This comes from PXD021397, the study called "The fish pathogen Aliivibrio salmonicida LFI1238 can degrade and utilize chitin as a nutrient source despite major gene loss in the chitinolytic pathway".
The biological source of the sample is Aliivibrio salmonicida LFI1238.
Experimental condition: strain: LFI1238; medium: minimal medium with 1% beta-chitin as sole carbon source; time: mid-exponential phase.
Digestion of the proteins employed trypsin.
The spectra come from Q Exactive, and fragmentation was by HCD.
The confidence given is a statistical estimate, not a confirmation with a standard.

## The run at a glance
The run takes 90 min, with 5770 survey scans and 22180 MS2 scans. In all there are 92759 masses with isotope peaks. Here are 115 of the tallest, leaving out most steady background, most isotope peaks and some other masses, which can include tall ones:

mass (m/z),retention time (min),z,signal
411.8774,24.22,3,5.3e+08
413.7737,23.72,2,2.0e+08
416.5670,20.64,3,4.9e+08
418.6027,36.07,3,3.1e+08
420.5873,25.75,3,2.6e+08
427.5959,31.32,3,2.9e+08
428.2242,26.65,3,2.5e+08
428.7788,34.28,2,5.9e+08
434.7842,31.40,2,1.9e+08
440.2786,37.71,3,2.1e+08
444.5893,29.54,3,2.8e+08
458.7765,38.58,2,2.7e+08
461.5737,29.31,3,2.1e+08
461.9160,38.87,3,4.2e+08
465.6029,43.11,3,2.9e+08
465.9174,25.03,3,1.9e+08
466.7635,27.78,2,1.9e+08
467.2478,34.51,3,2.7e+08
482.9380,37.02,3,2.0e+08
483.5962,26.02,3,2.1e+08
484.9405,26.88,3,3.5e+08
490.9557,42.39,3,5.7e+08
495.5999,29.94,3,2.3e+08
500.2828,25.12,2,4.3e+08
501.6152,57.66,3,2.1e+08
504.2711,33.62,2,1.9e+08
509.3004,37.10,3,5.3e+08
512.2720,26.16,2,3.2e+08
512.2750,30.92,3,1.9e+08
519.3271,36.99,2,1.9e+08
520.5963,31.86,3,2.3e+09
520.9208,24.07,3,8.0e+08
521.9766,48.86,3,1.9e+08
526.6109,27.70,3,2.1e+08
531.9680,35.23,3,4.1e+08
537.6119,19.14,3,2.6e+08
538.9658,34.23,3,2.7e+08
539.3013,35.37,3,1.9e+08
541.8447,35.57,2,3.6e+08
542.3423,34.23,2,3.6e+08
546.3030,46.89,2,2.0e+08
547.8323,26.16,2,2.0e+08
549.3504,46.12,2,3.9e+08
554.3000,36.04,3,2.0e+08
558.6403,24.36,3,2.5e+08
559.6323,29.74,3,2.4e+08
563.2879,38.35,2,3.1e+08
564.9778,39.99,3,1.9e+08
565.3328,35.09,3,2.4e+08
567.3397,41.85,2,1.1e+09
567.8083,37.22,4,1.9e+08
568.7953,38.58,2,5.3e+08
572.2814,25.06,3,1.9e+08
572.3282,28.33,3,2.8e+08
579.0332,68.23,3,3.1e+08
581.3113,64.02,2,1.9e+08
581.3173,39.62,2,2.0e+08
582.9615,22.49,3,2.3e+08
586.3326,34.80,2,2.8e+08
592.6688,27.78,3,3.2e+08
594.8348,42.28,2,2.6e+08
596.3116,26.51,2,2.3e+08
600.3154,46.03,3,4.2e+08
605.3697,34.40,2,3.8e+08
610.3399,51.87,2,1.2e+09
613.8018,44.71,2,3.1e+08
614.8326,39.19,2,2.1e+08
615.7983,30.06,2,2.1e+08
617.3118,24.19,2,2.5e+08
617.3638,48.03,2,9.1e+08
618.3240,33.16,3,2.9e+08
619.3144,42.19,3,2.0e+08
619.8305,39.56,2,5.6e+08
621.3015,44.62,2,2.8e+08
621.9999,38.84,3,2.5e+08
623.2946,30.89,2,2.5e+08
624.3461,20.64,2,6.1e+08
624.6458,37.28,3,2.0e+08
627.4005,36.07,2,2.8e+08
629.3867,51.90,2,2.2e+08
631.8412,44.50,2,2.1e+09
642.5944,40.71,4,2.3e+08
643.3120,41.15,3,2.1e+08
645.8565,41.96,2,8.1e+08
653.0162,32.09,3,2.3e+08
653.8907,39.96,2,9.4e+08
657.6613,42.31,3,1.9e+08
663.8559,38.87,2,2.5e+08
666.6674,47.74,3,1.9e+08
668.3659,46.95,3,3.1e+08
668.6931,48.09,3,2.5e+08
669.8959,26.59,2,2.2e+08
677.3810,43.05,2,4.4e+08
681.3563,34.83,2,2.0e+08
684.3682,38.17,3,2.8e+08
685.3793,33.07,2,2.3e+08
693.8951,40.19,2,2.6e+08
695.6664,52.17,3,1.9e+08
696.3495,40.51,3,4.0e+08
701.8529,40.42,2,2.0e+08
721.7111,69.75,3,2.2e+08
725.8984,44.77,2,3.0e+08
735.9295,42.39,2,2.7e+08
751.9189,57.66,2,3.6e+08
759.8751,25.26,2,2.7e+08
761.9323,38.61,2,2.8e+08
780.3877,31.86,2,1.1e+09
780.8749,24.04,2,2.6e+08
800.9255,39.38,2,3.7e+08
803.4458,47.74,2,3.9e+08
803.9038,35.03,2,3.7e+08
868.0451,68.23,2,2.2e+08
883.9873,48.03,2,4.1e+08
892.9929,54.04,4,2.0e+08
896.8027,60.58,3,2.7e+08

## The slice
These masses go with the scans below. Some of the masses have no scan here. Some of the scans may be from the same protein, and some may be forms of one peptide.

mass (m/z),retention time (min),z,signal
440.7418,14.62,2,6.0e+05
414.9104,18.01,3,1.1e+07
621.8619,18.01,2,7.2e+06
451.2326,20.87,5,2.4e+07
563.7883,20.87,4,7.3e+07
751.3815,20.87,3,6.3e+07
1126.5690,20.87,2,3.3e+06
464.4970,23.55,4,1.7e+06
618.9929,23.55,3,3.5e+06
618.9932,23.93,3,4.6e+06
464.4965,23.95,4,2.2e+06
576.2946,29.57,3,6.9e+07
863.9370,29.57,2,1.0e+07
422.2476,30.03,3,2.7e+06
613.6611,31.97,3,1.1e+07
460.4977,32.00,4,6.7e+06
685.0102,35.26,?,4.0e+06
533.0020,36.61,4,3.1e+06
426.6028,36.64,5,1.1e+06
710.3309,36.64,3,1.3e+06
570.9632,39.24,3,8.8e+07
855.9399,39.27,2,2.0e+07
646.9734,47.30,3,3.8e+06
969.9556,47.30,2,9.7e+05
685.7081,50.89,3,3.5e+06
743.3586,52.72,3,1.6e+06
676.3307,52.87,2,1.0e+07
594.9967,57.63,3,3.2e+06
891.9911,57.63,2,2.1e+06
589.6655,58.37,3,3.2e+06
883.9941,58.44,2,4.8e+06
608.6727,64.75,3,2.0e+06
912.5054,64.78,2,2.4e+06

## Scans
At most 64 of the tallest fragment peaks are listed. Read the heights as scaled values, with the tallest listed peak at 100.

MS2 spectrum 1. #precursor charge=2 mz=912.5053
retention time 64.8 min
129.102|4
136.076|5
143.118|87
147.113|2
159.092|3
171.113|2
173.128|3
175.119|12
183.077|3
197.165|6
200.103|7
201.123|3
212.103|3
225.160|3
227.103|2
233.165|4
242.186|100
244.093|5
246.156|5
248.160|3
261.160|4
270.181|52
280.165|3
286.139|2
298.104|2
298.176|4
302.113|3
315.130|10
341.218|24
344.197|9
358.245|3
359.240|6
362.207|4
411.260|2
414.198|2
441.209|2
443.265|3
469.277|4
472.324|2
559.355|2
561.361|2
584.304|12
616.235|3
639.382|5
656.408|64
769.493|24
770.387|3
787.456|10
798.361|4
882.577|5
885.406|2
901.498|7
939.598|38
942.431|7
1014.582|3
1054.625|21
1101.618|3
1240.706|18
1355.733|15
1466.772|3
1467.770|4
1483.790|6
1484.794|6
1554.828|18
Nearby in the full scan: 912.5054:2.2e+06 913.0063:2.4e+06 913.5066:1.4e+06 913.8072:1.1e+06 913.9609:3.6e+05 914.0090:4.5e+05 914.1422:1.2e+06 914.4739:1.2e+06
Best candidate: [Carbamidomethyl]-IVAQDWDGIIPSLLAR - fairly high
Protein: Arginine/ornithine periplasmic binding protein-dependent transporter (aotJ, B6EH61)
Fragment matches:
143.118: a1+
159.092: imm(W)
171.113: b1+
173.128: internal SL-CO
175.119: y1+
200.103: internal AQ
201.123: internal SL
242.186: a2+
244.093: internal QD
246.156: y2+
270.181: b2+
280.165: internal IPS-H2O
286.139: internal DGI
298.176: internal IPS
302.113: internal DW
315.130: internal AQD
341.218: b3+
359.240: y3+
411.260: internal IIPS
414.198: internal VAQD
469.277: b4+
472.324: y4+
559.355: y5+
584.304: b5+
639.382: y6-NH3+
656.408: y6+
769.493: y7+
770.387: b6+
882.577: y8+
885.406: b7+
939.598: y9+
942.431: b8+
1054.625: y10+
1240.706: y11+
1355.733: y12+
1466.772: y13-NH3+
1467.770: y13-NH3+ isotope
1483.790: y13+
1484.794: y13+ isotope
1554.828: y14+

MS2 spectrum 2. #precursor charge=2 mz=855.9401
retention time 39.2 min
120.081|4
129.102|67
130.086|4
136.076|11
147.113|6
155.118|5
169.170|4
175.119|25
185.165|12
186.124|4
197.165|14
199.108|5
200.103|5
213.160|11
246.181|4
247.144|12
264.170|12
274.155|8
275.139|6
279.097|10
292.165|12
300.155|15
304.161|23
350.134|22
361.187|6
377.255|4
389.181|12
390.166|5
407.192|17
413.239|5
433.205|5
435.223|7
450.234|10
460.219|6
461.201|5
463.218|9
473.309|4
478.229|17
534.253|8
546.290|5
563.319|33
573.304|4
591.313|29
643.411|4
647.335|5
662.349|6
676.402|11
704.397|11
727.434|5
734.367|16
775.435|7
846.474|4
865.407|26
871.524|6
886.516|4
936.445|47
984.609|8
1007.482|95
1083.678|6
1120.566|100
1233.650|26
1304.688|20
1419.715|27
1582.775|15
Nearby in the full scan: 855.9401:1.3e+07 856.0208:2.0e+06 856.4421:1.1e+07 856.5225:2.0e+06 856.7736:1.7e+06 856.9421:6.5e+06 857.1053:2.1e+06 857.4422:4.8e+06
Best candidate: KYDAIIAAMSITEER - high
Protein: Arginine/ornithine periplasmic binding protein-dependent transporter (aotJ, B6EH61)
Fragment matches:
136.076: imm(Y)
175.119: y1+
264.170: a2+
274.155: b2-H2O+
275.139: b2-NH3+
279.097: internal YD
292.165: b2+
300.155: internal DAI
304.161: y2+
350.134: internal YDA
389.181: b3-H2O+
390.166: b3-NH3+
407.192: b3+
413.239: internal DAII
433.205: y3+
450.234: a4+
460.219: b4-H2O+
461.201: b4-NH3+
463.218: internal YDAI
478.229: b4+
534.253: y4+
563.319: a5+
573.304: b5-H2O+
591.313: b5+
647.335: y5+
676.402: a6+
704.397: b6+
734.367: y6+
775.435: b7+
846.474: b8+
865.407: y7+
936.445: y8+
1007.482: y9+
1120.566: y10+
1233.650: y11+
1304.688: y12+
1419.715: y13+
1582.775: y14+

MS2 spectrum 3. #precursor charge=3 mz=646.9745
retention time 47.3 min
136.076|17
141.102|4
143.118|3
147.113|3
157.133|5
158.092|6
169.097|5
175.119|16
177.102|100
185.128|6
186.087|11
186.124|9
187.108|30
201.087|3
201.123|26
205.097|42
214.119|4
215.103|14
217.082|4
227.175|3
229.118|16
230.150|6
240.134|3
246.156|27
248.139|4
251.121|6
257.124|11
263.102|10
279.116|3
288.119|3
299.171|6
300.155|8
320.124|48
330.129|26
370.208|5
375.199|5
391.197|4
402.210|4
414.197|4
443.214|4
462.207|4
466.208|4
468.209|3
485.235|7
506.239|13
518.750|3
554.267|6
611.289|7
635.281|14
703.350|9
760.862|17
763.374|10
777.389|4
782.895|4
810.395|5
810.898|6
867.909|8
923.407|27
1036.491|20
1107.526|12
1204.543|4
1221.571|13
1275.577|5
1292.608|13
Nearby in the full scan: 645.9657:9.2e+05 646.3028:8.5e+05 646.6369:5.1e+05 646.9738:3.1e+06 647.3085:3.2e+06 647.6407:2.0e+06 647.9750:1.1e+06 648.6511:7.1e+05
Best candidate: GFDVDIANALC[Carbamidomethyl]KEMEAR - high
Protein: Arginine/ornithine periplasmic binding protein-dependent transporter (aotJ, B6EH61)
Fragment matches:
157.133: internal IA-CO
158.092: y1-NH3+
175.119: y1+
177.102: a2+
185.128: internal IA
186.087: internal AN
187.108: internal DV-CO
201.087: internal EA
201.123: internal DI-CO
205.097: b2+
215.103: internal DV
229.118: internal DI
246.156: y2+
257.124: internal ANA
263.102: internal FD
299.171: internal IAN
300.155: internal DIA
320.124: b3+
330.129: internal DVD
370.208: internal IANA
375.199: y3+
414.197: internal DIAN
443.214: internal DVDI
462.207: y7++
506.239: y4+
518.750: y8++
554.267: y9++
611.289: y10++
635.281: y5+
703.350: y12++
760.862: y13++
763.374: y6+
810.395: y14++
810.898: y14++ isotope
867.909: y15++
923.407: y7+
1036.491: y8+
1107.526: y9+
1204.543: y10-NH3+
1221.571: y10+
1275.577: y11-NH3+
1292.608: y11+

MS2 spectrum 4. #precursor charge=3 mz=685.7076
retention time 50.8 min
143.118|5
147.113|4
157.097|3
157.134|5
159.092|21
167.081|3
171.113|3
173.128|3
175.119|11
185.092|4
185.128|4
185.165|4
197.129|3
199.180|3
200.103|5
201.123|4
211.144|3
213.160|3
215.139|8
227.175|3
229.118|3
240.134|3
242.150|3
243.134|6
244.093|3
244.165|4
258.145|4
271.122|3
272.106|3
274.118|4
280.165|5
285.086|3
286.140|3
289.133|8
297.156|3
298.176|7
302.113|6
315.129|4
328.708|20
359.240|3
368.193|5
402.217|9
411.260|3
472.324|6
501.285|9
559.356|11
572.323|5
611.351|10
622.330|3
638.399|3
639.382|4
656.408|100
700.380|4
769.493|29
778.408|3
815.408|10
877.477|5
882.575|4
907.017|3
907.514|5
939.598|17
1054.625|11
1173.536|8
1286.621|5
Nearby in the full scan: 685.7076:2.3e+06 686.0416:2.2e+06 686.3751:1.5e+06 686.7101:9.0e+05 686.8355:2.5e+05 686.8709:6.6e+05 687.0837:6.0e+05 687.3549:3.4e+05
Relative to scan 1, the neutral mass is about 231.10 Da heavier. Recurring here: scan 1's y3+, y4+, y5+, y6+, y7+, y8+, y9+ and y10+. Moved by the same mass: that scan's b1+ to 402.217 (b3+ here), b2+ to 501.285 (b4+ here), b3+ to 572.323 (b5+ here), b4+ to 700.380 (b6+ here), b5+ to 815.408 (b7+ here).
Best candidate: C[Carbamidomethyl]KIVAQDWDGIIPSLLAR - high
Protein: Arginine/ornithine periplasmic binding protein-dependent transporter (aotJ, B6EH61)
Fragment matches:
143.118: internal VA-CO
157.097: internal PS-CO
157.134: internal LA-CO
159.092: imm(W)
167.081: internal PS-H2O
171.113: internal VA
173.128: internal SL-CO
175.119: y1+
185.092: internal PS
185.128: internal LA
185.165: internal IV-CO
199.180: internal II-CO
200.103: internal AQ
201.123: internal SL
211.144: internal IP
213.160: internal IV
227.175: internal II
244.093: internal QD
271.122: b2-H2O+
272.106: b2-NH3+
274.118: internal DW-CO
280.165: internal IPS-H2O
286.140: internal DGI
289.133: b2+
298.176: internal IPS
302.113: internal DW
315.129: internal AQD
328.708: y6++
359.240: y3+
402.217: b3+
411.260: internal IIPS
472.324: y4+
501.285: b4+
559.356: y5+
572.323: b5+
638.399: y6-H2O+
639.382: y6-NH3+
656.408: y6+
700.380: b6+
769.493: y7+
815.408: b7+
882.575: y8+
939.598: y9+
1054.625: y10+
1173.536: b10+
1286.621: b11+

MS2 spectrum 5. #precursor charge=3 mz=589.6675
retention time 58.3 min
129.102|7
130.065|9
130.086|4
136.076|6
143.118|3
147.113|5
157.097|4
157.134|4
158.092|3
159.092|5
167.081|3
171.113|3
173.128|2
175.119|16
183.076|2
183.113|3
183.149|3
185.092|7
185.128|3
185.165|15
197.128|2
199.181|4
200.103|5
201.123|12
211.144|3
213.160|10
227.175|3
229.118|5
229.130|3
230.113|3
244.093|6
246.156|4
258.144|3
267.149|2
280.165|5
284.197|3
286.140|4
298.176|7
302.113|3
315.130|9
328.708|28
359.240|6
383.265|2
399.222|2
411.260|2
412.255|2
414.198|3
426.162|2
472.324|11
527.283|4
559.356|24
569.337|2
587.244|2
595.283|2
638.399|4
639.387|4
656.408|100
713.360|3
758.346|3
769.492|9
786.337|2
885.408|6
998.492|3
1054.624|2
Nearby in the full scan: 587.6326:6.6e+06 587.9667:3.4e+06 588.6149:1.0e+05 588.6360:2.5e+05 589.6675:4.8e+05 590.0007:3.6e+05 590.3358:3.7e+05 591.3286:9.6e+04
Relative to scan 1, the neutral mass is about 57.02 Da lighter. Shared peaks include that scan's y1+, y2+, y3+, y4+, y5+, y6+, y7+ and y10+. Shifted by that mass: scan 1's b2+ to 213.160, b3+ to 284.197, b4+ to 412.255, b5+ to 527.283, b6+ to 713.360.
Best candidate: IVAQDWDGIIPSLLAR - high
Protein: Arginine/ornithine periplasmic binding protein-dependent transporter (aotJ, B6EH61)
Fragment matches:
143.118: internal VA-CO
157.097: internal PS-CO
157.134: internal LA-CO
158.092: y1-NH3+
159.092: imm(W)
167.081: internal PS-H2O
171.113: internal VA
173.128: internal SL-CO
175.119: y1+
183.113: internal SL-H2O
183.149: internal IP-CO
185.092: internal PS
185.128: internal LA
185.165: a2+
199.181: internal II-CO
200.103: internal AQ
201.123: internal SL
211.144: internal IP
213.160: b2+
227.175: internal II
229.130: y2-NH3+
244.093: internal QD
246.156: y2+
280.165: internal IPS-H2O
284.197: b3+
286.140: internal DGI
298.176: internal IPS
302.113: internal DW
315.130: internal AQD
328.708: y6++
359.240: y3+
399.222: internal DGII
411.260: internal IIPS
412.255: b4+
414.198: internal VAQD
472.324: y4+
527.283: b5+
559.356: y5+
638.399: y6-H2O+
639.387: y6-NH3+
656.408: y6+
713.360: b6+
769.492: y7+
885.408: b8+
998.492: b9+
1054.624: y10+

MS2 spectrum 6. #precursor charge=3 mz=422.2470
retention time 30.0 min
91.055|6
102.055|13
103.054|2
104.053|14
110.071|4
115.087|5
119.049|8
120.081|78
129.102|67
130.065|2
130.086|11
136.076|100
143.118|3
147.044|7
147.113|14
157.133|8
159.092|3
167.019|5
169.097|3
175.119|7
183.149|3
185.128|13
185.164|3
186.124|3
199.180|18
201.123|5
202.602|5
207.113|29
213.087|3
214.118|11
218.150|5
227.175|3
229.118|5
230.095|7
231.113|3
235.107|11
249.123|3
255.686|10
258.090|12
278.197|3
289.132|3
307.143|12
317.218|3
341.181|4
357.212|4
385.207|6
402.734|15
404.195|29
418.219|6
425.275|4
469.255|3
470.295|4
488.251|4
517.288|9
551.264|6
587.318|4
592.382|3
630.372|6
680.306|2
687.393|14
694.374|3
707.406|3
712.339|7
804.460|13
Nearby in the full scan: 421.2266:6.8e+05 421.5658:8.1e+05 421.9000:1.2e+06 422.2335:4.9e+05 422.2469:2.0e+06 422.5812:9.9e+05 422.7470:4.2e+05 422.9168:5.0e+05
Best candidate: YALIPN[Deamidated]KFVAK - high
Protein: Arginine/ornithine periplasmic binding protein-dependent transporter (aotJ, B6EH61)
Fragment matches:
120.081: imm(F)
129.102: y1-H2O+
130.086: y1-NH3+
136.076: imm(Y)
147.113: y1+
157.133: internal AL-CO
185.128: internal AL
199.180: internal LI-CO
201.123: y2-NH3+
207.113: a2+
213.087: internal PN[Deamidated]
218.150: y2+
227.175: internal LI
235.107: b2+
317.218: y3+
341.181: internal PN[Deamidated]K
402.734: y7++
488.251: internal PN[Deamidated]KF
587.318: internal PN[Deamidated]KFV
592.382: y5+
707.406: y6+
804.460: y7+

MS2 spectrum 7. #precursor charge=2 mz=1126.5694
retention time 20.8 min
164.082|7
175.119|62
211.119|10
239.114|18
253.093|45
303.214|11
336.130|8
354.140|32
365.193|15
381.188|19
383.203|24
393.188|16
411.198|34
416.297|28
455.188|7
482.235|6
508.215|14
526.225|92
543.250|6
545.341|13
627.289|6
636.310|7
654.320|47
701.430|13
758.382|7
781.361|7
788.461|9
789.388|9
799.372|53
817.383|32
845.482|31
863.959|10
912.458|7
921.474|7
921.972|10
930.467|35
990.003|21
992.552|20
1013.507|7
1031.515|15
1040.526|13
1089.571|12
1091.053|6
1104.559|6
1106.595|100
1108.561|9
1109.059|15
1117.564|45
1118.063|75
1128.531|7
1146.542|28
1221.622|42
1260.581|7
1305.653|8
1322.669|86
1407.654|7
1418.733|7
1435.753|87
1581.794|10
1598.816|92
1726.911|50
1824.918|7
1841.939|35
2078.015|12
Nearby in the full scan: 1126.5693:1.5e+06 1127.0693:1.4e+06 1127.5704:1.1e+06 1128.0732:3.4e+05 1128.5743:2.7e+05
Best candidate: ATTHDKYLTDNFGSGVELKR - high
Protein: Arginine/ornithine periplasmic binding protein-dependent transporter (aotJ, B6EH61)
Fragment matches:
175.119: y1+
211.119: internal TH-CO
239.114: internal TH
253.093: internal HD
303.214: y2+
336.130: internal THD-H2O
354.140: internal THD
381.188: internal HDK
383.203: a4+
393.188: b4-H2O+
411.198: b4+
416.297: y3+
455.188: internal TTHD
482.235: internal THDK
508.215: b5-H2O+
526.225: b5+
545.341: y4+
636.310: b6-H2O+
654.320: b6+
701.430: y6+
788.461: y7+
789.388: a7+
799.372: b7-H2O+
817.383: b7+
845.482: y8+
863.959: y15++
912.458: b8-H2O+
921.474: y16++
921.972: y16++ isotope
930.467: b8+
990.003: y17++
992.552: y9+
1013.507: b9-H2O+
1031.515: b9+
1040.526: y18++
1089.571: y10-NH3+
1091.053: y19++
1106.595: y10+
1117.564: prec-H2O++
1118.063: prec-NH3++
1128.531: b10-H2O+
1146.542: b10+
1221.622: y11+
1260.581: b11+
1305.653: y12-NH3+
1322.669: y12+
1407.654: b12+
1418.733: y13-NH3+
1435.753: y13+
1581.794: y14-NH3+
1598.816: y14+
1726.911: y15+
1824.918: y16-NH3+
1841.939: y16+
2078.015: b19+

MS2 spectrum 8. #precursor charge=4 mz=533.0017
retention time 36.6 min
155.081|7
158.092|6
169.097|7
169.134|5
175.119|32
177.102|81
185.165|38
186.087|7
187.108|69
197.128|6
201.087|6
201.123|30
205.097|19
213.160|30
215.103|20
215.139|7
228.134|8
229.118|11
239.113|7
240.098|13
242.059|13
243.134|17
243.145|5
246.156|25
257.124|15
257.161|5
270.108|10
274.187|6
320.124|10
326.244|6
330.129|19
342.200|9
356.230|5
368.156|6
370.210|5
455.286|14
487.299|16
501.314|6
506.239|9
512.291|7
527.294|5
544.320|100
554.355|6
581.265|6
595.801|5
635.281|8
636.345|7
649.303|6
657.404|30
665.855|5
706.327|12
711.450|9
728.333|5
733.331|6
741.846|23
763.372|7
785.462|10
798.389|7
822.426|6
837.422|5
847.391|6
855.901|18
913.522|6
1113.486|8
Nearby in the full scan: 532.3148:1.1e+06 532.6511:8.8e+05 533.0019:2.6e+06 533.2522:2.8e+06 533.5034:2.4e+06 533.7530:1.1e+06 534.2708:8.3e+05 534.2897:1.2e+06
Compared with scan 3, this peptide measures about 190.08 Da heavier. The peaks in common include scan 3's b2+ and b3+. Shifted by that mass, divided by the ion's charge: that scan's y7+ to 1113.486 (y9+ here), y9++ to 649.303 (y11++ here), y10++ to 706.327 (y12++ here), y12++ to 798.389 (y14++ here), y13++ to 855.901 (y15++ here).
Best candidate: GFDVDIANALCKEM[Oxidation]EARCK - fairly high
Protein: Arginine/ornithine periplasmic binding protein-dependent transporter (aotJ, B6EH61)
Fragment matches:
177.102: a2+
205.097: b2+
257.124: internal ANA
320.124: b3+
330.129: internal DVD
370.210: internal IANA
649.303: y11++
706.327: y12++
733.331: y13-NH3++
741.846: y13++
798.389: y14++
847.391: y15-NH3++
855.901: y15++
1113.486: y9+

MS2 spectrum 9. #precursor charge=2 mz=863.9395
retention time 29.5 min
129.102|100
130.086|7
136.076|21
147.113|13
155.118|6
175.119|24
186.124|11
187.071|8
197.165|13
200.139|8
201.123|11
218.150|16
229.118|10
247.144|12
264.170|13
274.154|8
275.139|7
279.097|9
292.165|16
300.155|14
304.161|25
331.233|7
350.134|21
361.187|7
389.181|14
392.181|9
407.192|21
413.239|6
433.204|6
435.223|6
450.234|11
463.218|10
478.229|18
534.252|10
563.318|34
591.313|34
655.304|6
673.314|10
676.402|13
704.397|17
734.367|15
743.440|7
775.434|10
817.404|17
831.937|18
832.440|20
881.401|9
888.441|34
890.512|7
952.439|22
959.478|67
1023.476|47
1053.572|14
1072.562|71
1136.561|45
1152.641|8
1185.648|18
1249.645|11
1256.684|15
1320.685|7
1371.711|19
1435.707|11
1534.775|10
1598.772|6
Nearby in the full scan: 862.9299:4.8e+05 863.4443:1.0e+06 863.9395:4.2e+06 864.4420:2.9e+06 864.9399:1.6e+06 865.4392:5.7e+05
Compared with scan 2, the neutral mass is about 16.00 Da heavier. The peaks in common include that scan's b5+, b6+, b7+, y1+, y2+, y3+, y4+ and y6+. Shifted by that mass: scan 2's y7+ to 881.401, y8+ to 952.439, y9+ to 1023.476, y10+ to 1136.561, y11+ to 1249.645.
Best candidate: KYDAIIAAM[Oxidation]SITEER - high
Protein: Arginine/ornithine periplasmic binding protein-dependent transporter (aotJ, B6EH61)
Fragment matches:
136.076: imm(Y)
175.119: y1+
264.170: a2+
274.154: b2-H2O+
275.139: b2-NH3+
292.165: b2+
300.155: internal DAI
304.161: y2+
350.134: internal YDA
389.181: b3-H2O+
407.192: b3+
413.239: internal DAII
433.204: y3+
450.234: a4+
463.218: internal YDAI
478.229: b4+
534.252: y4+
563.318: a5+
591.313: b5+
676.402: a6+
704.397: b6+
734.367: y6+
775.434: b7+
817.404: y7-CH4SO+
831.937: prec-CH4SO++
832.440: prec-CH4SO++ isotope
881.401: y7+
888.441: y8-CH4SO+
952.439: y8+
959.478: y9-CH4SO+
1023.476: y9+
1072.562: y10-CH4SO+
1136.561: y10+
1185.648: y11-CH4SO+
1249.645: y11+
1256.684: y12-CH4SO+
1320.685: y12+
1371.711: y13-CH4SO+
1435.707: y13+
1534.775: y14-CH4SO+
1598.772: y14+

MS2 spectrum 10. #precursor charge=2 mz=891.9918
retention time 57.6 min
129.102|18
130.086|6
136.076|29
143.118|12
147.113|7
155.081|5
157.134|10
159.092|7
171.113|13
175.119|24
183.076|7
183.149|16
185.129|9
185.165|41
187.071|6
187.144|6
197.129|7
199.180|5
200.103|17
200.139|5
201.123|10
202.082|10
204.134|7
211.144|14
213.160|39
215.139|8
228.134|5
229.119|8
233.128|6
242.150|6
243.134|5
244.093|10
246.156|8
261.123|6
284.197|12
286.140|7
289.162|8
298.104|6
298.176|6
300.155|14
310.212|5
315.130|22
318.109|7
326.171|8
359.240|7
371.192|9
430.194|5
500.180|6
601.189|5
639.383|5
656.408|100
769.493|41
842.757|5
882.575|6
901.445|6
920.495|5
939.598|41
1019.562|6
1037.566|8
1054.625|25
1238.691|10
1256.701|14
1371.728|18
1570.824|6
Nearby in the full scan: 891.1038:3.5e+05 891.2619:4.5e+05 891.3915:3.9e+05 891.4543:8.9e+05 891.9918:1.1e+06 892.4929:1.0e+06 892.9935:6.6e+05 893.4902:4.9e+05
Relative to scan 5, the neutral mass is about 15.99 Da heavier. The peaks in common include that scan's b2+, b3+, y1+, y2+, y3+, y6+, y7+ and y10+.
Best candidate: IVAQDW[Oxidation]DGIIPSLLAR - fairly high
Protein: Arginine/ornithine periplasmic binding protein-dependent transporter (aotJ, B6EH61)
Fragment matches:
143.118: internal VA-CO
157.134: internal LA-CO
159.092: imm(W)
171.113: internal VA
175.119: y1+
183.149: internal IP-CO
185.129: internal LA
185.165: a2+
200.103: internal AQ
201.123: internal SL
211.144: internal IP
213.160: b2+
244.093: internal QD
246.156: y2+
284.197: b3+
286.140: internal DGI
298.176: internal IPS
315.130: internal AQD
318.109: internal DW[Oxidation]
359.240: y3+
639.383: y6-NH3+
656.408: y6+
769.493: y7+
882.575: y8+
939.598: y9+
1054.625: y10+
1238.691: y11-H2O+
1256.701: y11+
1371.728: y12+
1570.824: y14+

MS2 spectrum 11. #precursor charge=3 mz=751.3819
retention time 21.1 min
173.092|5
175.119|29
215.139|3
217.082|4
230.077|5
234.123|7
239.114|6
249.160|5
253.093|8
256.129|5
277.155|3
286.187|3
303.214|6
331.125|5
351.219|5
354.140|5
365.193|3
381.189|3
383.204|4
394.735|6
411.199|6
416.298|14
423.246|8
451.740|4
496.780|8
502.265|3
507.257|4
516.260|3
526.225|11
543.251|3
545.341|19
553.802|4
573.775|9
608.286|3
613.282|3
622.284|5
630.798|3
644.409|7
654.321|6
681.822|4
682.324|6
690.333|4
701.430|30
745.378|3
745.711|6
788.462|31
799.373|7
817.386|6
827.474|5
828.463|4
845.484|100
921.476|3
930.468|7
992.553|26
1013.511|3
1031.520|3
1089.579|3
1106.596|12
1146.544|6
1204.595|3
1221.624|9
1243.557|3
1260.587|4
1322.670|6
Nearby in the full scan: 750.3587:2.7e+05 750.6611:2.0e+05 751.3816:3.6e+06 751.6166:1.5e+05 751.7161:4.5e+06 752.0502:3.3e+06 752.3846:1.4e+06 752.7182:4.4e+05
The same neutral mass as scan 7, at another charge and at about the same time. The peaks in common include scan 7's y6+, y7+, y8+, y9+, y10+, y11+, y12+ and y16++.
Best candidate: ATTHDKYLTDNFGSGVELKR - high
Protein: Arginine/ornithine periplasmic binding protein-dependent transporter (aotJ, B6EH61)
Fragment matches:
173.092: b2+
175.119: y1+
215.139: internal LT
217.082: internal TD
230.077: internal DN
239.114: internal TH
249.160: internal YL-CO
253.093: internal HD
256.129: b3-H2O+
277.155: internal YL
286.187: y2-NH3+
303.214: y2+
331.125: internal TDN
351.219: y6++
354.140: internal THD
381.189: internal HDK
383.204: a4+
394.735: y7++
411.199: b4+
416.298: y3+
423.246: y8++
496.780: y9++
507.257: b9-H2O++
516.260: b9++
526.225: b5+
545.341: y4+
553.802: y10++
573.775: b10++
622.284: b11-NH3++
630.798: b11++
644.409: y5+
654.321: b6+
701.430: y6+
745.378: prec-H2O+++
745.711: prec-NH3+++
788.462: y7+
799.373: b7-H2O+
817.386: b7+
827.474: y8-H2O+
828.463: y8-NH3+
845.484: y8+
921.476: y16++
930.468: b8+
992.553: y9+
1013.511: b9-H2O+
1031.520: b9+
1106.596: y10+
1146.544: b10+
1204.595: y11-NH3+
1221.624: y11+
1243.557: b11-NH3+
1260.587: b11+
1322.670: y12+

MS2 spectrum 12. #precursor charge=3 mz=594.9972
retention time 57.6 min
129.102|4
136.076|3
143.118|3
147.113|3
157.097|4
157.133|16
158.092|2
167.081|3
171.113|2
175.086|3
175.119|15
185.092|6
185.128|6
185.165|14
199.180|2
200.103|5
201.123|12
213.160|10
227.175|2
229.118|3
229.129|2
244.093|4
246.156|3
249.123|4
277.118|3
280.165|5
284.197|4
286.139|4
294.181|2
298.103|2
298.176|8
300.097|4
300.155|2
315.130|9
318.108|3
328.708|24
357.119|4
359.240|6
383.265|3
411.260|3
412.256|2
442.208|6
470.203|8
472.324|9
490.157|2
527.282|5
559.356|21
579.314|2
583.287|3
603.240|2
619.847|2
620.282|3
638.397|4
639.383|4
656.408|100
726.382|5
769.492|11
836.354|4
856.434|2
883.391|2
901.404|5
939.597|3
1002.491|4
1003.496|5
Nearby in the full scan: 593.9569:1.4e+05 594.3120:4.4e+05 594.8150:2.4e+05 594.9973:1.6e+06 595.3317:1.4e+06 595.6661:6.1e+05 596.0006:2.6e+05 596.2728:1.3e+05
The same neutral mass as scan 10, at another charge and at about the same time. The peaks in common include that scan's b2+, b3+, y1+, y2+, y3+, y6+, y7+ and y9+.
Best candidate: IVAQDW[Oxidation]DGIIPSLLAR - medium
Protein: Arginine/ornithine periplasmic binding protein-dependent transporter (aotJ, B6EH61), if the peptide is right
Fragment matches:
143.118: internal VA-CO
157.097: internal PS-CO
157.133: internal LA-CO
158.092: y1-NH3+
167.081: internal PS-H2O
171.113: internal VA
175.119: y1+
185.092: internal PS
185.128: internal LA
185.165: a2+
199.180: internal II-CO
200.103: internal AQ
201.123: internal SL
213.160: b2+
227.175: internal II
229.129: y2-NH3+
244.093: internal QD
246.156: y2+
280.165: internal IPS-H2O
284.197: b3+
286.139: internal DGI
298.176: internal IPS
315.130: internal AQD
318.108: internal DW[Oxidation]
328.708: y6++
359.240: y3+
411.260: internal IIPS
412.256: b4+
472.324: y4+
490.157: internal DW[Oxidation]DG
527.282: b5+
559.356: y5+
619.847: y11-H2O++
638.397: y6-H2O+
639.383: y6-NH3+
656.408: y6+
769.492: y7+
883.391: b8-H2O+
901.404: b8+
939.597: y9+

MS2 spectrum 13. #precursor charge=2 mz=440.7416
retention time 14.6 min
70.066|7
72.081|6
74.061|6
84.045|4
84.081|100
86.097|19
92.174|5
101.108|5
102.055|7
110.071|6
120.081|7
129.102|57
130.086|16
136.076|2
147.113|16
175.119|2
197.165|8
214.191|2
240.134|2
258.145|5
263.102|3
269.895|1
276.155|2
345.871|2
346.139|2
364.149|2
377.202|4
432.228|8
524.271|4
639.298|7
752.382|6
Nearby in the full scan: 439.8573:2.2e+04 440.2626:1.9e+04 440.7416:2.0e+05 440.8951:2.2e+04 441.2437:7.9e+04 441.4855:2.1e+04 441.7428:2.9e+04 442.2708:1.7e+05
Best candidate: KIDFTEK - high
Protein: Arginine/ornithine periplasmic binding protein-dependent transporter (aotJ, B6EH61)
Fragment matches:
74.061: imm(T)
84.045: imm(E-H2O)
84.081: imm(K-NH3)
86.097: imm(L/I)
101.108: a1+
102.055: imm(E)
120.081: imm(F)
129.102: y1-H2O+
130.086: y1-NH3+
147.113: y1+
214.191: a2+
258.145: y2-H2O+
276.155: y2+
346.139: internal DFT-H2O
364.149: internal DFT
377.202: y3+
432.228: prec-NH3++
524.271: y4+
639.298: y5+
752.382: y6+

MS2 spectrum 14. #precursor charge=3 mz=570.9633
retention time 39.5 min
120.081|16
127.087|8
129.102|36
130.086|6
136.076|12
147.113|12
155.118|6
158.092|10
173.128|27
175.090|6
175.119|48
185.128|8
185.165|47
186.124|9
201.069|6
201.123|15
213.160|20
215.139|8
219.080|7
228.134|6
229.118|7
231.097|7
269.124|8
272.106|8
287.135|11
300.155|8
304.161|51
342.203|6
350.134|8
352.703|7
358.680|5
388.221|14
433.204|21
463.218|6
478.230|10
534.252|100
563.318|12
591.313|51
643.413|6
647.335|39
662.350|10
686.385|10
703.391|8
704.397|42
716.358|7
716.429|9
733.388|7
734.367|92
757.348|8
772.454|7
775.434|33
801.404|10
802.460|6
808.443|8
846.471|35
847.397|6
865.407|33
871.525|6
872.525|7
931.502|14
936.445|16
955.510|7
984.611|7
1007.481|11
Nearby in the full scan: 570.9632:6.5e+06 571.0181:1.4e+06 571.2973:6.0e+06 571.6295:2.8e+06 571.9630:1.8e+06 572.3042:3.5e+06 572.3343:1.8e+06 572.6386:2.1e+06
The same neutral mass as scan 2, in a different charge state and at about the same time. Recurring here: that scan's y2+, y3+, y4+, y5+, y6+, y7+, y8+ and y9+.
Best candidate: KYDAIIAAMSITEER - high
Protein: Arginine/ornithine periplasmic binding protein-dependent transporter (aotJ, B6EH61)
Fragment matches:
136.076: imm(Y)
158.092: y1-NH3+
173.128: internal SI-CO
175.119: y1+
185.128: internal AI
201.069: internal MS-H2O
201.123: internal SI
215.139: internal IT
219.080: internal MS
231.097: internal TE
287.135: y2-NH3+
300.155: internal DAI
304.161: y2+
350.134: internal YDA
352.703: b6++
358.680: y6-H2O++
388.221: b7++
433.204: y3+
463.218: internal YDAI
478.230: b4+
534.252: y4+
563.318: a5+
591.313: b5+
647.335: y5+
686.385: b6-H2O+
704.397: b6+
716.358: y6-H2O+
734.367: y6+
775.434: b7+
846.471: b8+
847.397: y7-H2O+
865.407: y7+
936.445: y8+
1007.481: y9+

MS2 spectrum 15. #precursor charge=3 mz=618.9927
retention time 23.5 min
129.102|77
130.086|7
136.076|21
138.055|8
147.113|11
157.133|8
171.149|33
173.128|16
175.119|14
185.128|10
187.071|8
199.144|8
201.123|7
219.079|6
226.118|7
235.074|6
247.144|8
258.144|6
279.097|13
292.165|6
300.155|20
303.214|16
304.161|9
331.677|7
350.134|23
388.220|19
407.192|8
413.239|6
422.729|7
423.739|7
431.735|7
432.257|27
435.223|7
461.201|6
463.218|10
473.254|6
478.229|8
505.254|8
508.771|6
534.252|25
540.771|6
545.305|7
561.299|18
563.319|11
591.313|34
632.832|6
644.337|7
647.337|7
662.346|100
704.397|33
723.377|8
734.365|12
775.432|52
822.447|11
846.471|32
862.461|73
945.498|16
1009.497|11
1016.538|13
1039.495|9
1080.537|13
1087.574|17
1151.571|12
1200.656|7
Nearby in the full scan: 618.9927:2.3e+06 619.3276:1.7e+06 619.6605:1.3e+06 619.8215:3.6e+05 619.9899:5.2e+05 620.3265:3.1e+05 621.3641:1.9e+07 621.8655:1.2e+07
Compared with scan 9, this peptide measures about 128.09 Da heavier. The peaks in common include that scan's b2+, b3+, b4+, b5+, b6+ and b7+. Moved by the same mass: that scan's y1+ to 303.214 (y2+ here), y2+ to 432.257 (y3+ here), y3+ to 561.299 (y4+ here), y4+ to 662.346 (y5+ here), y6+ to 862.461 (y7+ here).
Best candidate: KYDAIIAAM[Oxidation]SITEERK - high
Protein: Arginine/ornithine periplasmic binding protein-dependent transporter (aotJ, B6EH61)
Fragment matches:
129.102: y1-H2O+
130.086: y1-NH3+
136.076: imm(Y)
147.113: y1+
157.133: internal AI-CO
173.128: internal SI-CO
185.128: internal AI
187.071: internal DA
201.123: internal SI
219.079: internal AM[Oxidation]
235.074: internal M[Oxidation]S
279.097: internal YD
292.165: b2+
300.155: internal DAI
303.214: y2+
331.677: y5++
350.134: internal YDA
388.220: b7++
407.192: b3+
413.239: internal DAII
422.729: y7-H2O++
423.739: b8++
431.735: y7++
432.257: y3+
461.201: b4-NH3+
463.218: internal YDAI
473.254: y8-CH4SO++
478.229: b4+
505.254: y8++
540.771: b10++
561.299: y4+
563.319: a5+
591.313: b5+
632.832: y11++
644.337: y5-H2O+
662.346: y5+
704.397: b6+
775.432: b7+
846.471: b8+
862.461: y7+
945.498: y8-CH4SO+
1009.497: y8+
1016.538: y9-CH4SO+
1080.537: b10+
1087.574: y10-CH4SO+
1151.571: y10+
1200.656: y11-CH4SO+

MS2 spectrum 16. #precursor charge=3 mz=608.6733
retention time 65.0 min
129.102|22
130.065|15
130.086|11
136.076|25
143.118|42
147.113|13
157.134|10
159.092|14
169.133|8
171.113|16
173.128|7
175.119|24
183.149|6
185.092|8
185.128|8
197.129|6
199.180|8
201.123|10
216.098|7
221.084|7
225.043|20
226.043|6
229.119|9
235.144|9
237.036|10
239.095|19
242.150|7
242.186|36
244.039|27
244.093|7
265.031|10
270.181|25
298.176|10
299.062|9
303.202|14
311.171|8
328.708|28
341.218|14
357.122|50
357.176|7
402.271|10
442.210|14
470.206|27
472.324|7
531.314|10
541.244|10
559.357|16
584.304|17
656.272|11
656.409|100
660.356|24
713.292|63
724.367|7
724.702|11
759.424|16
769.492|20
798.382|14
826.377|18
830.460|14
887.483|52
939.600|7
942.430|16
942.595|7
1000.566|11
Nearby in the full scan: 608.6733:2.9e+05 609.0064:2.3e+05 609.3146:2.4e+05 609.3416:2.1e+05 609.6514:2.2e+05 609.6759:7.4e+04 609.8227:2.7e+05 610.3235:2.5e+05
Same neutral mass as scan 1, at another charge and at about the same time. Shared peaks include scan 1's b5+, b8+, y1+, y4+, y5+, y6+, y7+ and y9+.
Best candidate: [Carbamidomethyl]-IVAQDWDGIIPSLLAR - fairly high
Protein: Arginine/ornithine periplasmic binding protein-dependent transporter (aotJ, B6EH61)
Fragment matches:
143.118: a1+
159.092: imm(W)
171.113: b1+
175.119: y1+
242.186: a2+
270.181: b2+
298.176: internal IPS
328.708: y6++
341.218: b3+
472.324: y4+
559.357: y5+
584.304: b5+
656.409: y6+
769.492: y7+
939.600: y9+
942.430: b8+

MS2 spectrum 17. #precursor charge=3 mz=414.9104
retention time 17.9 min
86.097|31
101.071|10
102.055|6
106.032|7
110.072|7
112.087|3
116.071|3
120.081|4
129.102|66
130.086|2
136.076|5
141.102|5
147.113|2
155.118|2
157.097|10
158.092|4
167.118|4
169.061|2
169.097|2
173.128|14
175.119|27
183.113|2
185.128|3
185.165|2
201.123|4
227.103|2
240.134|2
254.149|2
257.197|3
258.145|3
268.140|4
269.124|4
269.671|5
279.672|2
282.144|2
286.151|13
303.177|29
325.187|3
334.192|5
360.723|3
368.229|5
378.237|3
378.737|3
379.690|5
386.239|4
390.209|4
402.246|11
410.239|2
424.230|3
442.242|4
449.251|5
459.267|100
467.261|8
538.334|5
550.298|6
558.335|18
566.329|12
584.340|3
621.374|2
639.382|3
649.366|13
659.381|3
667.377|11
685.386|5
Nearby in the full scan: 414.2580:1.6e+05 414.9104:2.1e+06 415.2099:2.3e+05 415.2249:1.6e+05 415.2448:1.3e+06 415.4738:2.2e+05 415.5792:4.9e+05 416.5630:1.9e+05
Best candidate: EGLKGVTVGVQR - high
Protein: Arginine/ornithine periplasmic binding protein-dependent transporter (aotJ, B6EH61)
Fragment matches:
86.097: imm(L/I)
101.071: imm(Q)
102.055: a1+
112.087: imm(R-NH3)
129.102: internal GV-CO
157.097: internal GV
158.092: y1-NH3+
169.061: b2-H2O+
173.128: internal VT-CO
175.119: y1+
183.113: internal VT-H2O
201.123: internal VT
240.134: internal GVT-H2O
258.145: internal GVT
279.672: y5++
282.144: b3-H2O+
286.151: y2-NH3+
303.177: y2+
334.192: b7-H2O++
386.239: internal KGVT
402.246: y3+
410.239: b4-H2O+
442.242: y4-NH3+
459.267: y4+
467.261: b5-H2O+
558.335: y5+
566.329: b6-H2O+
584.340: b6+
659.381: y6+
667.377: b7-H2O+
685.386: b7+

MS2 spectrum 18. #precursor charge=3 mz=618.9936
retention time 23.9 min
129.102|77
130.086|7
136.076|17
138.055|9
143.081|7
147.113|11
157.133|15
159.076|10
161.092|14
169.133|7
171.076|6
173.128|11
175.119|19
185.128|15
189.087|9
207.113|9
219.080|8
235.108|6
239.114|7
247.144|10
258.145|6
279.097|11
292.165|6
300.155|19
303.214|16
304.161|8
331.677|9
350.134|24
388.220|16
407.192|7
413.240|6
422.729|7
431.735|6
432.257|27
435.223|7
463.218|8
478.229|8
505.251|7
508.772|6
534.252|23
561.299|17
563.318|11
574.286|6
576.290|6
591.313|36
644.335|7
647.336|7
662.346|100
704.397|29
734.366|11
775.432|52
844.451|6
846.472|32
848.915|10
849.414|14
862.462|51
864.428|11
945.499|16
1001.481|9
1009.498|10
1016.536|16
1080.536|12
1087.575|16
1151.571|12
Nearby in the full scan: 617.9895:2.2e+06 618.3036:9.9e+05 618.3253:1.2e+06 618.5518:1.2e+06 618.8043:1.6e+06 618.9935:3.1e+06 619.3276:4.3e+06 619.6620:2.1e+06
Same precursor as scan 15 and at about the same time. Recurring here: that scan's y4+, y5+, y5++, y7+, y7++, y8+, y8++ and y10+.
Best candidate: KYDAIIAAM[Oxidation]SITEERK - high
Protein: Arginine/ornithine periplasmic binding protein-dependent transporter (aotJ, B6EH61)
Fragment matches:
129.102: y1-H2O+
130.086: y1-NH3+
136.076: imm(Y)
143.081: internal AA
147.113: y1+
157.133: internal AI-CO
185.128: internal AI
219.080: internal AM[Oxidation]
279.097: internal YD
292.165: b2+
300.155: internal DAI
303.214: y2+
331.677: y5++
350.134: internal YDA
388.220: b7++
407.192: b3+
413.240: internal DAII
422.729: y7-H2O++
431.735: y7++
432.257: y3+
463.218: internal YDAI
478.229: b4+
505.251: y8++
561.299: y4+
563.318: a5+
574.286: b5-NH3+
576.290: y10++
591.313: b5+
644.335: y5-H2O+
662.346: y5+
704.397: b6+
775.432: b7+
844.451: y7-H2O+
846.472: b8+
862.462: y7+
945.499: y8-CH4SO+
1009.498: y8+
1016.536: y9-CH4SO+
1080.536: b10+
1087.575: y10-CH4SO+
1151.571: y10+

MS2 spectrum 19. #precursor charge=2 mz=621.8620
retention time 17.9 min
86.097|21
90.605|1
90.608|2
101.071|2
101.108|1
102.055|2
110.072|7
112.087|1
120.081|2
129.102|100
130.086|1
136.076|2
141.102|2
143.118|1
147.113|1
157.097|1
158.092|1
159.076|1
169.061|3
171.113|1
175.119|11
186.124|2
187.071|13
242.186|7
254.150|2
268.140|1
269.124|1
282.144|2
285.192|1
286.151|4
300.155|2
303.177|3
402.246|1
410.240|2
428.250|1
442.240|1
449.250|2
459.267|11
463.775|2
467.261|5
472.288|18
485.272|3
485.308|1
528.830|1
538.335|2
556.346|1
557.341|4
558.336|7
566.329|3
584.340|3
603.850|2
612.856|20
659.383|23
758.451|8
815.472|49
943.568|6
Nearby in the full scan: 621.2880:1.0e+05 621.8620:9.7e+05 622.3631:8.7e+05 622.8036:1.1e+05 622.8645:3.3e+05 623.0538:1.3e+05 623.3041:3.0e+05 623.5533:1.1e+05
Same neutral mass as scan 17, in a different charge state and at about the same time. Recurring here: that scan's b6+, y1+, y2+, y3+, y4+, y5+ and y6+.
Best candidate: EGLKGVTVGVQR - high
Protein: Arginine/ornithine periplasmic binding protein-dependent transporter (aotJ, B6EH61)
Fragment matches:
86.097: imm(L/I)
101.071: imm(Q)
101.108: imm(K)
102.055: a1+
112.087: imm(R-NH3)
129.102: internal GV-CO
143.118: internal GL-CO
157.097: internal GV
158.092: y1-NH3+
159.076: a2+
169.061: b2-H2O+
171.113: internal GL
175.119: y1+
186.124: internal KG
187.071: b2+
242.186: internal LK
282.144: b3-H2O+
285.192: internal KGV
286.151: y2-NH3+
300.155: b3+
303.177: y2+
402.246: y3+
410.240: b4-H2O+
428.250: b4+
442.240: y4-NH3+
459.267: y4+
463.775: y9-NH3++
467.261: b5-H2O+
472.288: y9++
485.272: b5+
528.830: y10++
556.346: a6+
557.341: y11++
558.336: y5+
566.329: b6-H2O+
584.340: b6+
612.856: prec-H2O++
659.383: y6+
758.451: y7+
815.472: y8+
943.568: y9+

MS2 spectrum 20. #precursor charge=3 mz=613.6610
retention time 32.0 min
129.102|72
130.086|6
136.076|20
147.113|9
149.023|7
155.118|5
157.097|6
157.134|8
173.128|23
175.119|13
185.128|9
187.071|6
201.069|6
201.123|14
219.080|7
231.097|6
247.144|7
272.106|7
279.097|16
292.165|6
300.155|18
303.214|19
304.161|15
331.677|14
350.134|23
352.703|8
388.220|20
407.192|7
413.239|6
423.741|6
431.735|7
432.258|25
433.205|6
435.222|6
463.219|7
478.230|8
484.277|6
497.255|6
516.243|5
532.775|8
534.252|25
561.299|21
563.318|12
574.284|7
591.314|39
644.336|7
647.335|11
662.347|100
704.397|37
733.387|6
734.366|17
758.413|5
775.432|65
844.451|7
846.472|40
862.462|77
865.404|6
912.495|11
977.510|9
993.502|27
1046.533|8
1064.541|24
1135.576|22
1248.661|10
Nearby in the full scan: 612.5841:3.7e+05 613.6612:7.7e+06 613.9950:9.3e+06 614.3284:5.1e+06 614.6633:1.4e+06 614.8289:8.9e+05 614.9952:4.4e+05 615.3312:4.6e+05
Relative to scan 15, the neutral mass is about 16.00 Da lighter. Recurring here: that scan's y1+, y2+, y3+, y4+, y5+, y5++, y7+ and y7++. Shifted by that mass, divided by the ion's charge: that scan's b10+ to 1064.541, b10++ to 532.775, y8+ to 993.502, y8++ to 497.255, y10+ to 1135.576.
Best candidate: KYDAIIAAMSITEERK - high
Protein: Arginine/ornithine periplasmic binding protein-dependent transporter (aotJ, B6EH61)
Fragment matches:
129.102: y1-H2O+
130.086: y1-NH3+
136.076: imm(Y)
147.113: y1+
157.134: internal AI-CO
173.128: internal SI-CO
185.128: internal AI
187.071: internal DA
201.069: internal MS-H2O
201.123: internal SI
219.080: internal MS
231.097: internal TE
279.097: internal YD
292.165: b2+
300.155: internal DAI
303.214: y2+
331.677: y5++
350.134: internal YDA
352.703: b6++
388.220: b7++
407.192: b3+
413.239: internal DAII
423.741: b8++
431.735: y7++
432.258: y3+
463.219: internal YDAI
478.230: b4+
497.255: y8++
516.243: internal TEER
532.775: b10++
561.299: y4+
563.318: a5+
574.284: b5-NH3+
591.314: b5+
644.336: y5-H2O+
662.347: y5+
704.397: b6+
758.413: b7-NH3+
775.432: b7+
844.451: y7-H2O+
846.472: b8+
862.462: y7+
977.510: b9+
993.502: y8+
1046.533: b10-H2O+
1064.541: b10+
1135.576: y10+
1248.661: y11+

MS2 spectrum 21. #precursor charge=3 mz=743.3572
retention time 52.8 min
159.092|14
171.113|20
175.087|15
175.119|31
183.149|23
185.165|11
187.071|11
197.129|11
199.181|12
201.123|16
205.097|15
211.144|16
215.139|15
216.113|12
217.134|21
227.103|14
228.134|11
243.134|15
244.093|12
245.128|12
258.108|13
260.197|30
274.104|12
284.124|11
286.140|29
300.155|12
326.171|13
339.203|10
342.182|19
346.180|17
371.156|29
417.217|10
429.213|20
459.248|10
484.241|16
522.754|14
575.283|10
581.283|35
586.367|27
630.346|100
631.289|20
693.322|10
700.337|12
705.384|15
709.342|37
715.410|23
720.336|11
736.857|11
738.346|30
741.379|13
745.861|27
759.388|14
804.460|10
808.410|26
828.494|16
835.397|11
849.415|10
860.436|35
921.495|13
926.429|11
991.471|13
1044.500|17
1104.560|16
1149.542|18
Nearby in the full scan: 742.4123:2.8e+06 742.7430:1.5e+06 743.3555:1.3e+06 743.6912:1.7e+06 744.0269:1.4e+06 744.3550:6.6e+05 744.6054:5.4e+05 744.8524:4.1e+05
Best candidate: FGIEGAYPPFSW[Oxidation]TEPSGELK - low
Protein: Arginine/ornithine periplasmic binding protein-dependent transporter (aotJ, B6EH61), if the peptide is right
Fragment matches:
159.092: imm(W)
205.097: b2+
258.108: internal EGA
260.197: y2+
274.104: internal SGE
300.155: internal GIE
342.182: internal PPF
371.156: internal EPSG
429.213: b4-H2O+
484.241: internal PSGEL
522.754: y9-H2O++
575.283: b6+
630.346: y6+
631.289: internal PPFSW[Oxidation]
720.336: b7-H2O+
736.857: y13-H2O++
738.346: b7+
741.379: y7-H2O+
745.861: y13++
759.388: y7+
835.397: b8+
860.436: y8+
1044.500: y9-H2O+
1149.542: y10+

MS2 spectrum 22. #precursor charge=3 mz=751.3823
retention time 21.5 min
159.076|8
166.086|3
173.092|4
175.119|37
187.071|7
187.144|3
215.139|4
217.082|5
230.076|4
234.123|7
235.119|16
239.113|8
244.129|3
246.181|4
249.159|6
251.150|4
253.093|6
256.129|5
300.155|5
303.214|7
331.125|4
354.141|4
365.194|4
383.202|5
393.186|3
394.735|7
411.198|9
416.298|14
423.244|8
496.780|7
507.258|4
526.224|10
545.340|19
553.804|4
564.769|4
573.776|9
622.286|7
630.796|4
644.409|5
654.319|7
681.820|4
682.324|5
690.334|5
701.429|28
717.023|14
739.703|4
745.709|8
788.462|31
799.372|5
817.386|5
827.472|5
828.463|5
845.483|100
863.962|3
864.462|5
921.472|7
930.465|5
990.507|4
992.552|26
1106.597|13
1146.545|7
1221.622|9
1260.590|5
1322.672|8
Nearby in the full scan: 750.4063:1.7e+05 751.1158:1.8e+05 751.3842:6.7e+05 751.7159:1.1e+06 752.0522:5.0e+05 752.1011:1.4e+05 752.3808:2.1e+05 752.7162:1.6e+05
The same neutral mass as scan 7, at another charge. The peaks in common include that scan's y7+, y8+, y9+, y10+, y11+, y12+, y15++ and y16++.
Best candidate: ATTHDKYLTDNFGSGVELKR - high
Protein: Arginine/ornithine periplasmic binding protein-dependent transporter (aotJ, B6EH61)
Fragment matches:
173.092: b2+
175.119: y1+
187.144: internal LT-CO
215.139: internal LT
217.082: internal TD
230.076: internal DN
239.113: internal TH
244.129: internal DK
253.093: internal HD
256.129: b3-H2O+
303.214: y2+
331.125: internal TDN
354.141: internal THD
383.202: a4+
393.186: b4-H2O+
394.735: y7++
411.198: b4+
416.298: y3+
423.244: y8++
496.780: y9++
507.258: b9-H2O++
526.224: b5+
545.340: y4+
553.804: y10++
564.769: b10-H2O++
573.776: b10++
622.286: b11-NH3++
630.796: b11++
644.409: y5+
654.319: b6+
701.429: y6+
745.709: prec-NH3+++
788.462: y7+
799.372: b7-H2O+
817.386: b7+
827.472: y8-H2O+
828.463: y8-NH3+
845.483: y8+
863.962: y15++
864.462: y15++ isotope
921.472: y16++
930.465: b8+
992.552: y9+
1106.597: y10+
1146.545: b10+
1221.622: y11+
1260.590: b11+
1322.672: y12+

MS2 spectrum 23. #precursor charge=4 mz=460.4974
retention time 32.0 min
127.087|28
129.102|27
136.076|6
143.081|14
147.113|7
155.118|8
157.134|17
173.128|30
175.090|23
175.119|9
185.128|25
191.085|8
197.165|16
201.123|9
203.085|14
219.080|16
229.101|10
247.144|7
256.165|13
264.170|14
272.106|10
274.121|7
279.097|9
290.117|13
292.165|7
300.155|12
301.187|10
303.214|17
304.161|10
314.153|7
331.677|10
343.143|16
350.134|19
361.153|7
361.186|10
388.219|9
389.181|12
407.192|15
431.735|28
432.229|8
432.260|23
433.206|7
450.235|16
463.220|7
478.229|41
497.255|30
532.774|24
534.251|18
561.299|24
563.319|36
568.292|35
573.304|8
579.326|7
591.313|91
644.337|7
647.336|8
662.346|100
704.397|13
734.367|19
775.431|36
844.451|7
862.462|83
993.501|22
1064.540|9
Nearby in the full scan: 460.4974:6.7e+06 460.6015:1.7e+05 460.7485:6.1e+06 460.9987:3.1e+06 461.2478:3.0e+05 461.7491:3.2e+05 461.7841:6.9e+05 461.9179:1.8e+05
The same neutral mass as scan 20, at another charge and at about the same time. Shared peaks include scan 20's y3+, y4+, y5+, y5++, y7+, y7++, y8+ and y8++.
Best candidate: KYDAIIAAMSITEERK - high
Protein: Arginine/ornithine periplasmic binding protein-dependent transporter (aotJ, B6EH61)
Fragment matches:
129.102: y1-H2O+
136.076: imm(Y)
143.081: internal AA
147.113: y1+
157.134: internal AI-CO
173.128: internal SI-CO
175.090: internal AM-CO
185.128: internal AI
191.085: internal MS-CO
201.123: internal SI
203.085: internal AM
219.080: internal MS
256.165: internal IAA
264.170: a2+
272.106: internal AMS-H2O
274.121: internal AAM
279.097: internal YD
290.117: internal AMS
292.165: b2+
300.155: internal DAI
303.214: y2+
331.677: y5++
350.134: internal YDA
361.153: internal AAMS
388.219: b7++
389.181: b3-H2O+
407.192: b3+
431.735: y7++
432.260: y3+
450.235: a4+
463.220: internal YDAI
478.229: b4+
497.255: y8++
532.774: b10++
561.299: y4+
563.319: a5+
568.292: y10++
573.304: b5-H2O+
591.313: b5+
644.337: y5-H2O+
662.346: y5+
704.397: b6+
775.431: b7+
844.451: y7-H2O+
862.462: y7+
993.501: y8+
1064.540: b10+

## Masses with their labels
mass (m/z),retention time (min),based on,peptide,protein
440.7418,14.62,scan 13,KIDFTEK,aotJ
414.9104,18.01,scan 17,EGLKGVTVGVQR,aotJ
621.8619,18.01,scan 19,EGLKGVTVGVQR,aotJ
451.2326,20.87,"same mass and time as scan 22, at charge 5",ATTHDKYLTDNFGSGVELKR,aotJ
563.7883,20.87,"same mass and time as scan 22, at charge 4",ATTHDKYLTDNFGSGVELKR,aotJ
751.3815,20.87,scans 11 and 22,ATTHDKYLTDNFGSGVELKR,aotJ
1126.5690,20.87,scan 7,ATTHDKYLTDNFGSGVELKR,aotJ
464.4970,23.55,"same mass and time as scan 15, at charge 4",KYDAIIAAM[Oxidation]SITEERK,aotJ
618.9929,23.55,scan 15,KYDAIIAAM[Oxidation]SITEERK,aotJ
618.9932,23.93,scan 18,KYDAIIAAM[Oxidation]SITEERK,aotJ
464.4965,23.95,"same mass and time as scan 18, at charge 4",KYDAIIAAM[Oxidation]SITEERK,aotJ
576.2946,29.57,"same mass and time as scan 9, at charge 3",KYDAIIAAM[Oxidation]SITEER,aotJ
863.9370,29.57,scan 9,KYDAIIAAM[Oxidation]SITEER,aotJ
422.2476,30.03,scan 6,YALIPN[Deamidated]KFVAK,aotJ
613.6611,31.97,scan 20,KYDAIIAAMSITEERK,aotJ
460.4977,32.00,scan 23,KYDAIIAAMSITEERK,aotJ
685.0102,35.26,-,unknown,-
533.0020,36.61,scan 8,GFDVDIANALCKEM[Oxidation]EARCK,aotJ
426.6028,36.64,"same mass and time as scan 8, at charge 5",GFDVDIANALCKEM[Oxidation]EARCK,aotJ
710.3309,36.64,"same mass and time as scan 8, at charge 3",GFDVDIANALCKEM[Oxidation]EARCK,aotJ
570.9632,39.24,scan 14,KYDAIIAAMSITEER,aotJ
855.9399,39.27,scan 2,KYDAIIAAMSITEER,aotJ
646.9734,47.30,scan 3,GFDVDIANALC[Carbamidomethyl]KEMEAR,aotJ
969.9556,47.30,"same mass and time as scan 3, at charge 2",GFDVDIANALC[Carbamidomethyl]KEMEAR,aotJ
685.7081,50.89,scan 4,C[Carbamidomethyl]KIVAQDWDGIIPSLLAR,aotJ
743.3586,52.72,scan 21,FGIEGAYPPFSW[Oxidation]TEPSGELK (only a guess),"aotJ, if the peptide is right"
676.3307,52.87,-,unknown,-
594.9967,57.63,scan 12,IVAQDW[Oxidation]DGIIPSLLAR (uncertain),"aotJ, if the peptide is right"
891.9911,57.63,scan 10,IVAQDW[Oxidation]DGIIPSLLAR,aotJ
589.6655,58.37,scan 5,IVAQDWDGIIPSLLAR,aotJ
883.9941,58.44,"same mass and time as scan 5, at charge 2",IVAQDWDGIIPSLLAR,aotJ
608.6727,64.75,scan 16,[Carbamidomethyl]-IVAQDWDGIIPSLLAR,aotJ
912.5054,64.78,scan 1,[Carbamidomethyl]-IVAQDWDGIIPSLLAR,aotJ

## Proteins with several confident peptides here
- Scans 1, 2, 3, 4, 5, 6, 7, 8, 9, 10, 11, 13, 14, 15, 16, 17, 18, 19, 20, 22 and 23: 10 peptides of Arginine/ornithine periplasmic binding protein-dependent transporter (aotJ, B6EH61). These scans cover residues 49-99, 101-118 and 128-159 of its 258 residues. Scans 12 and 21 may belong here too.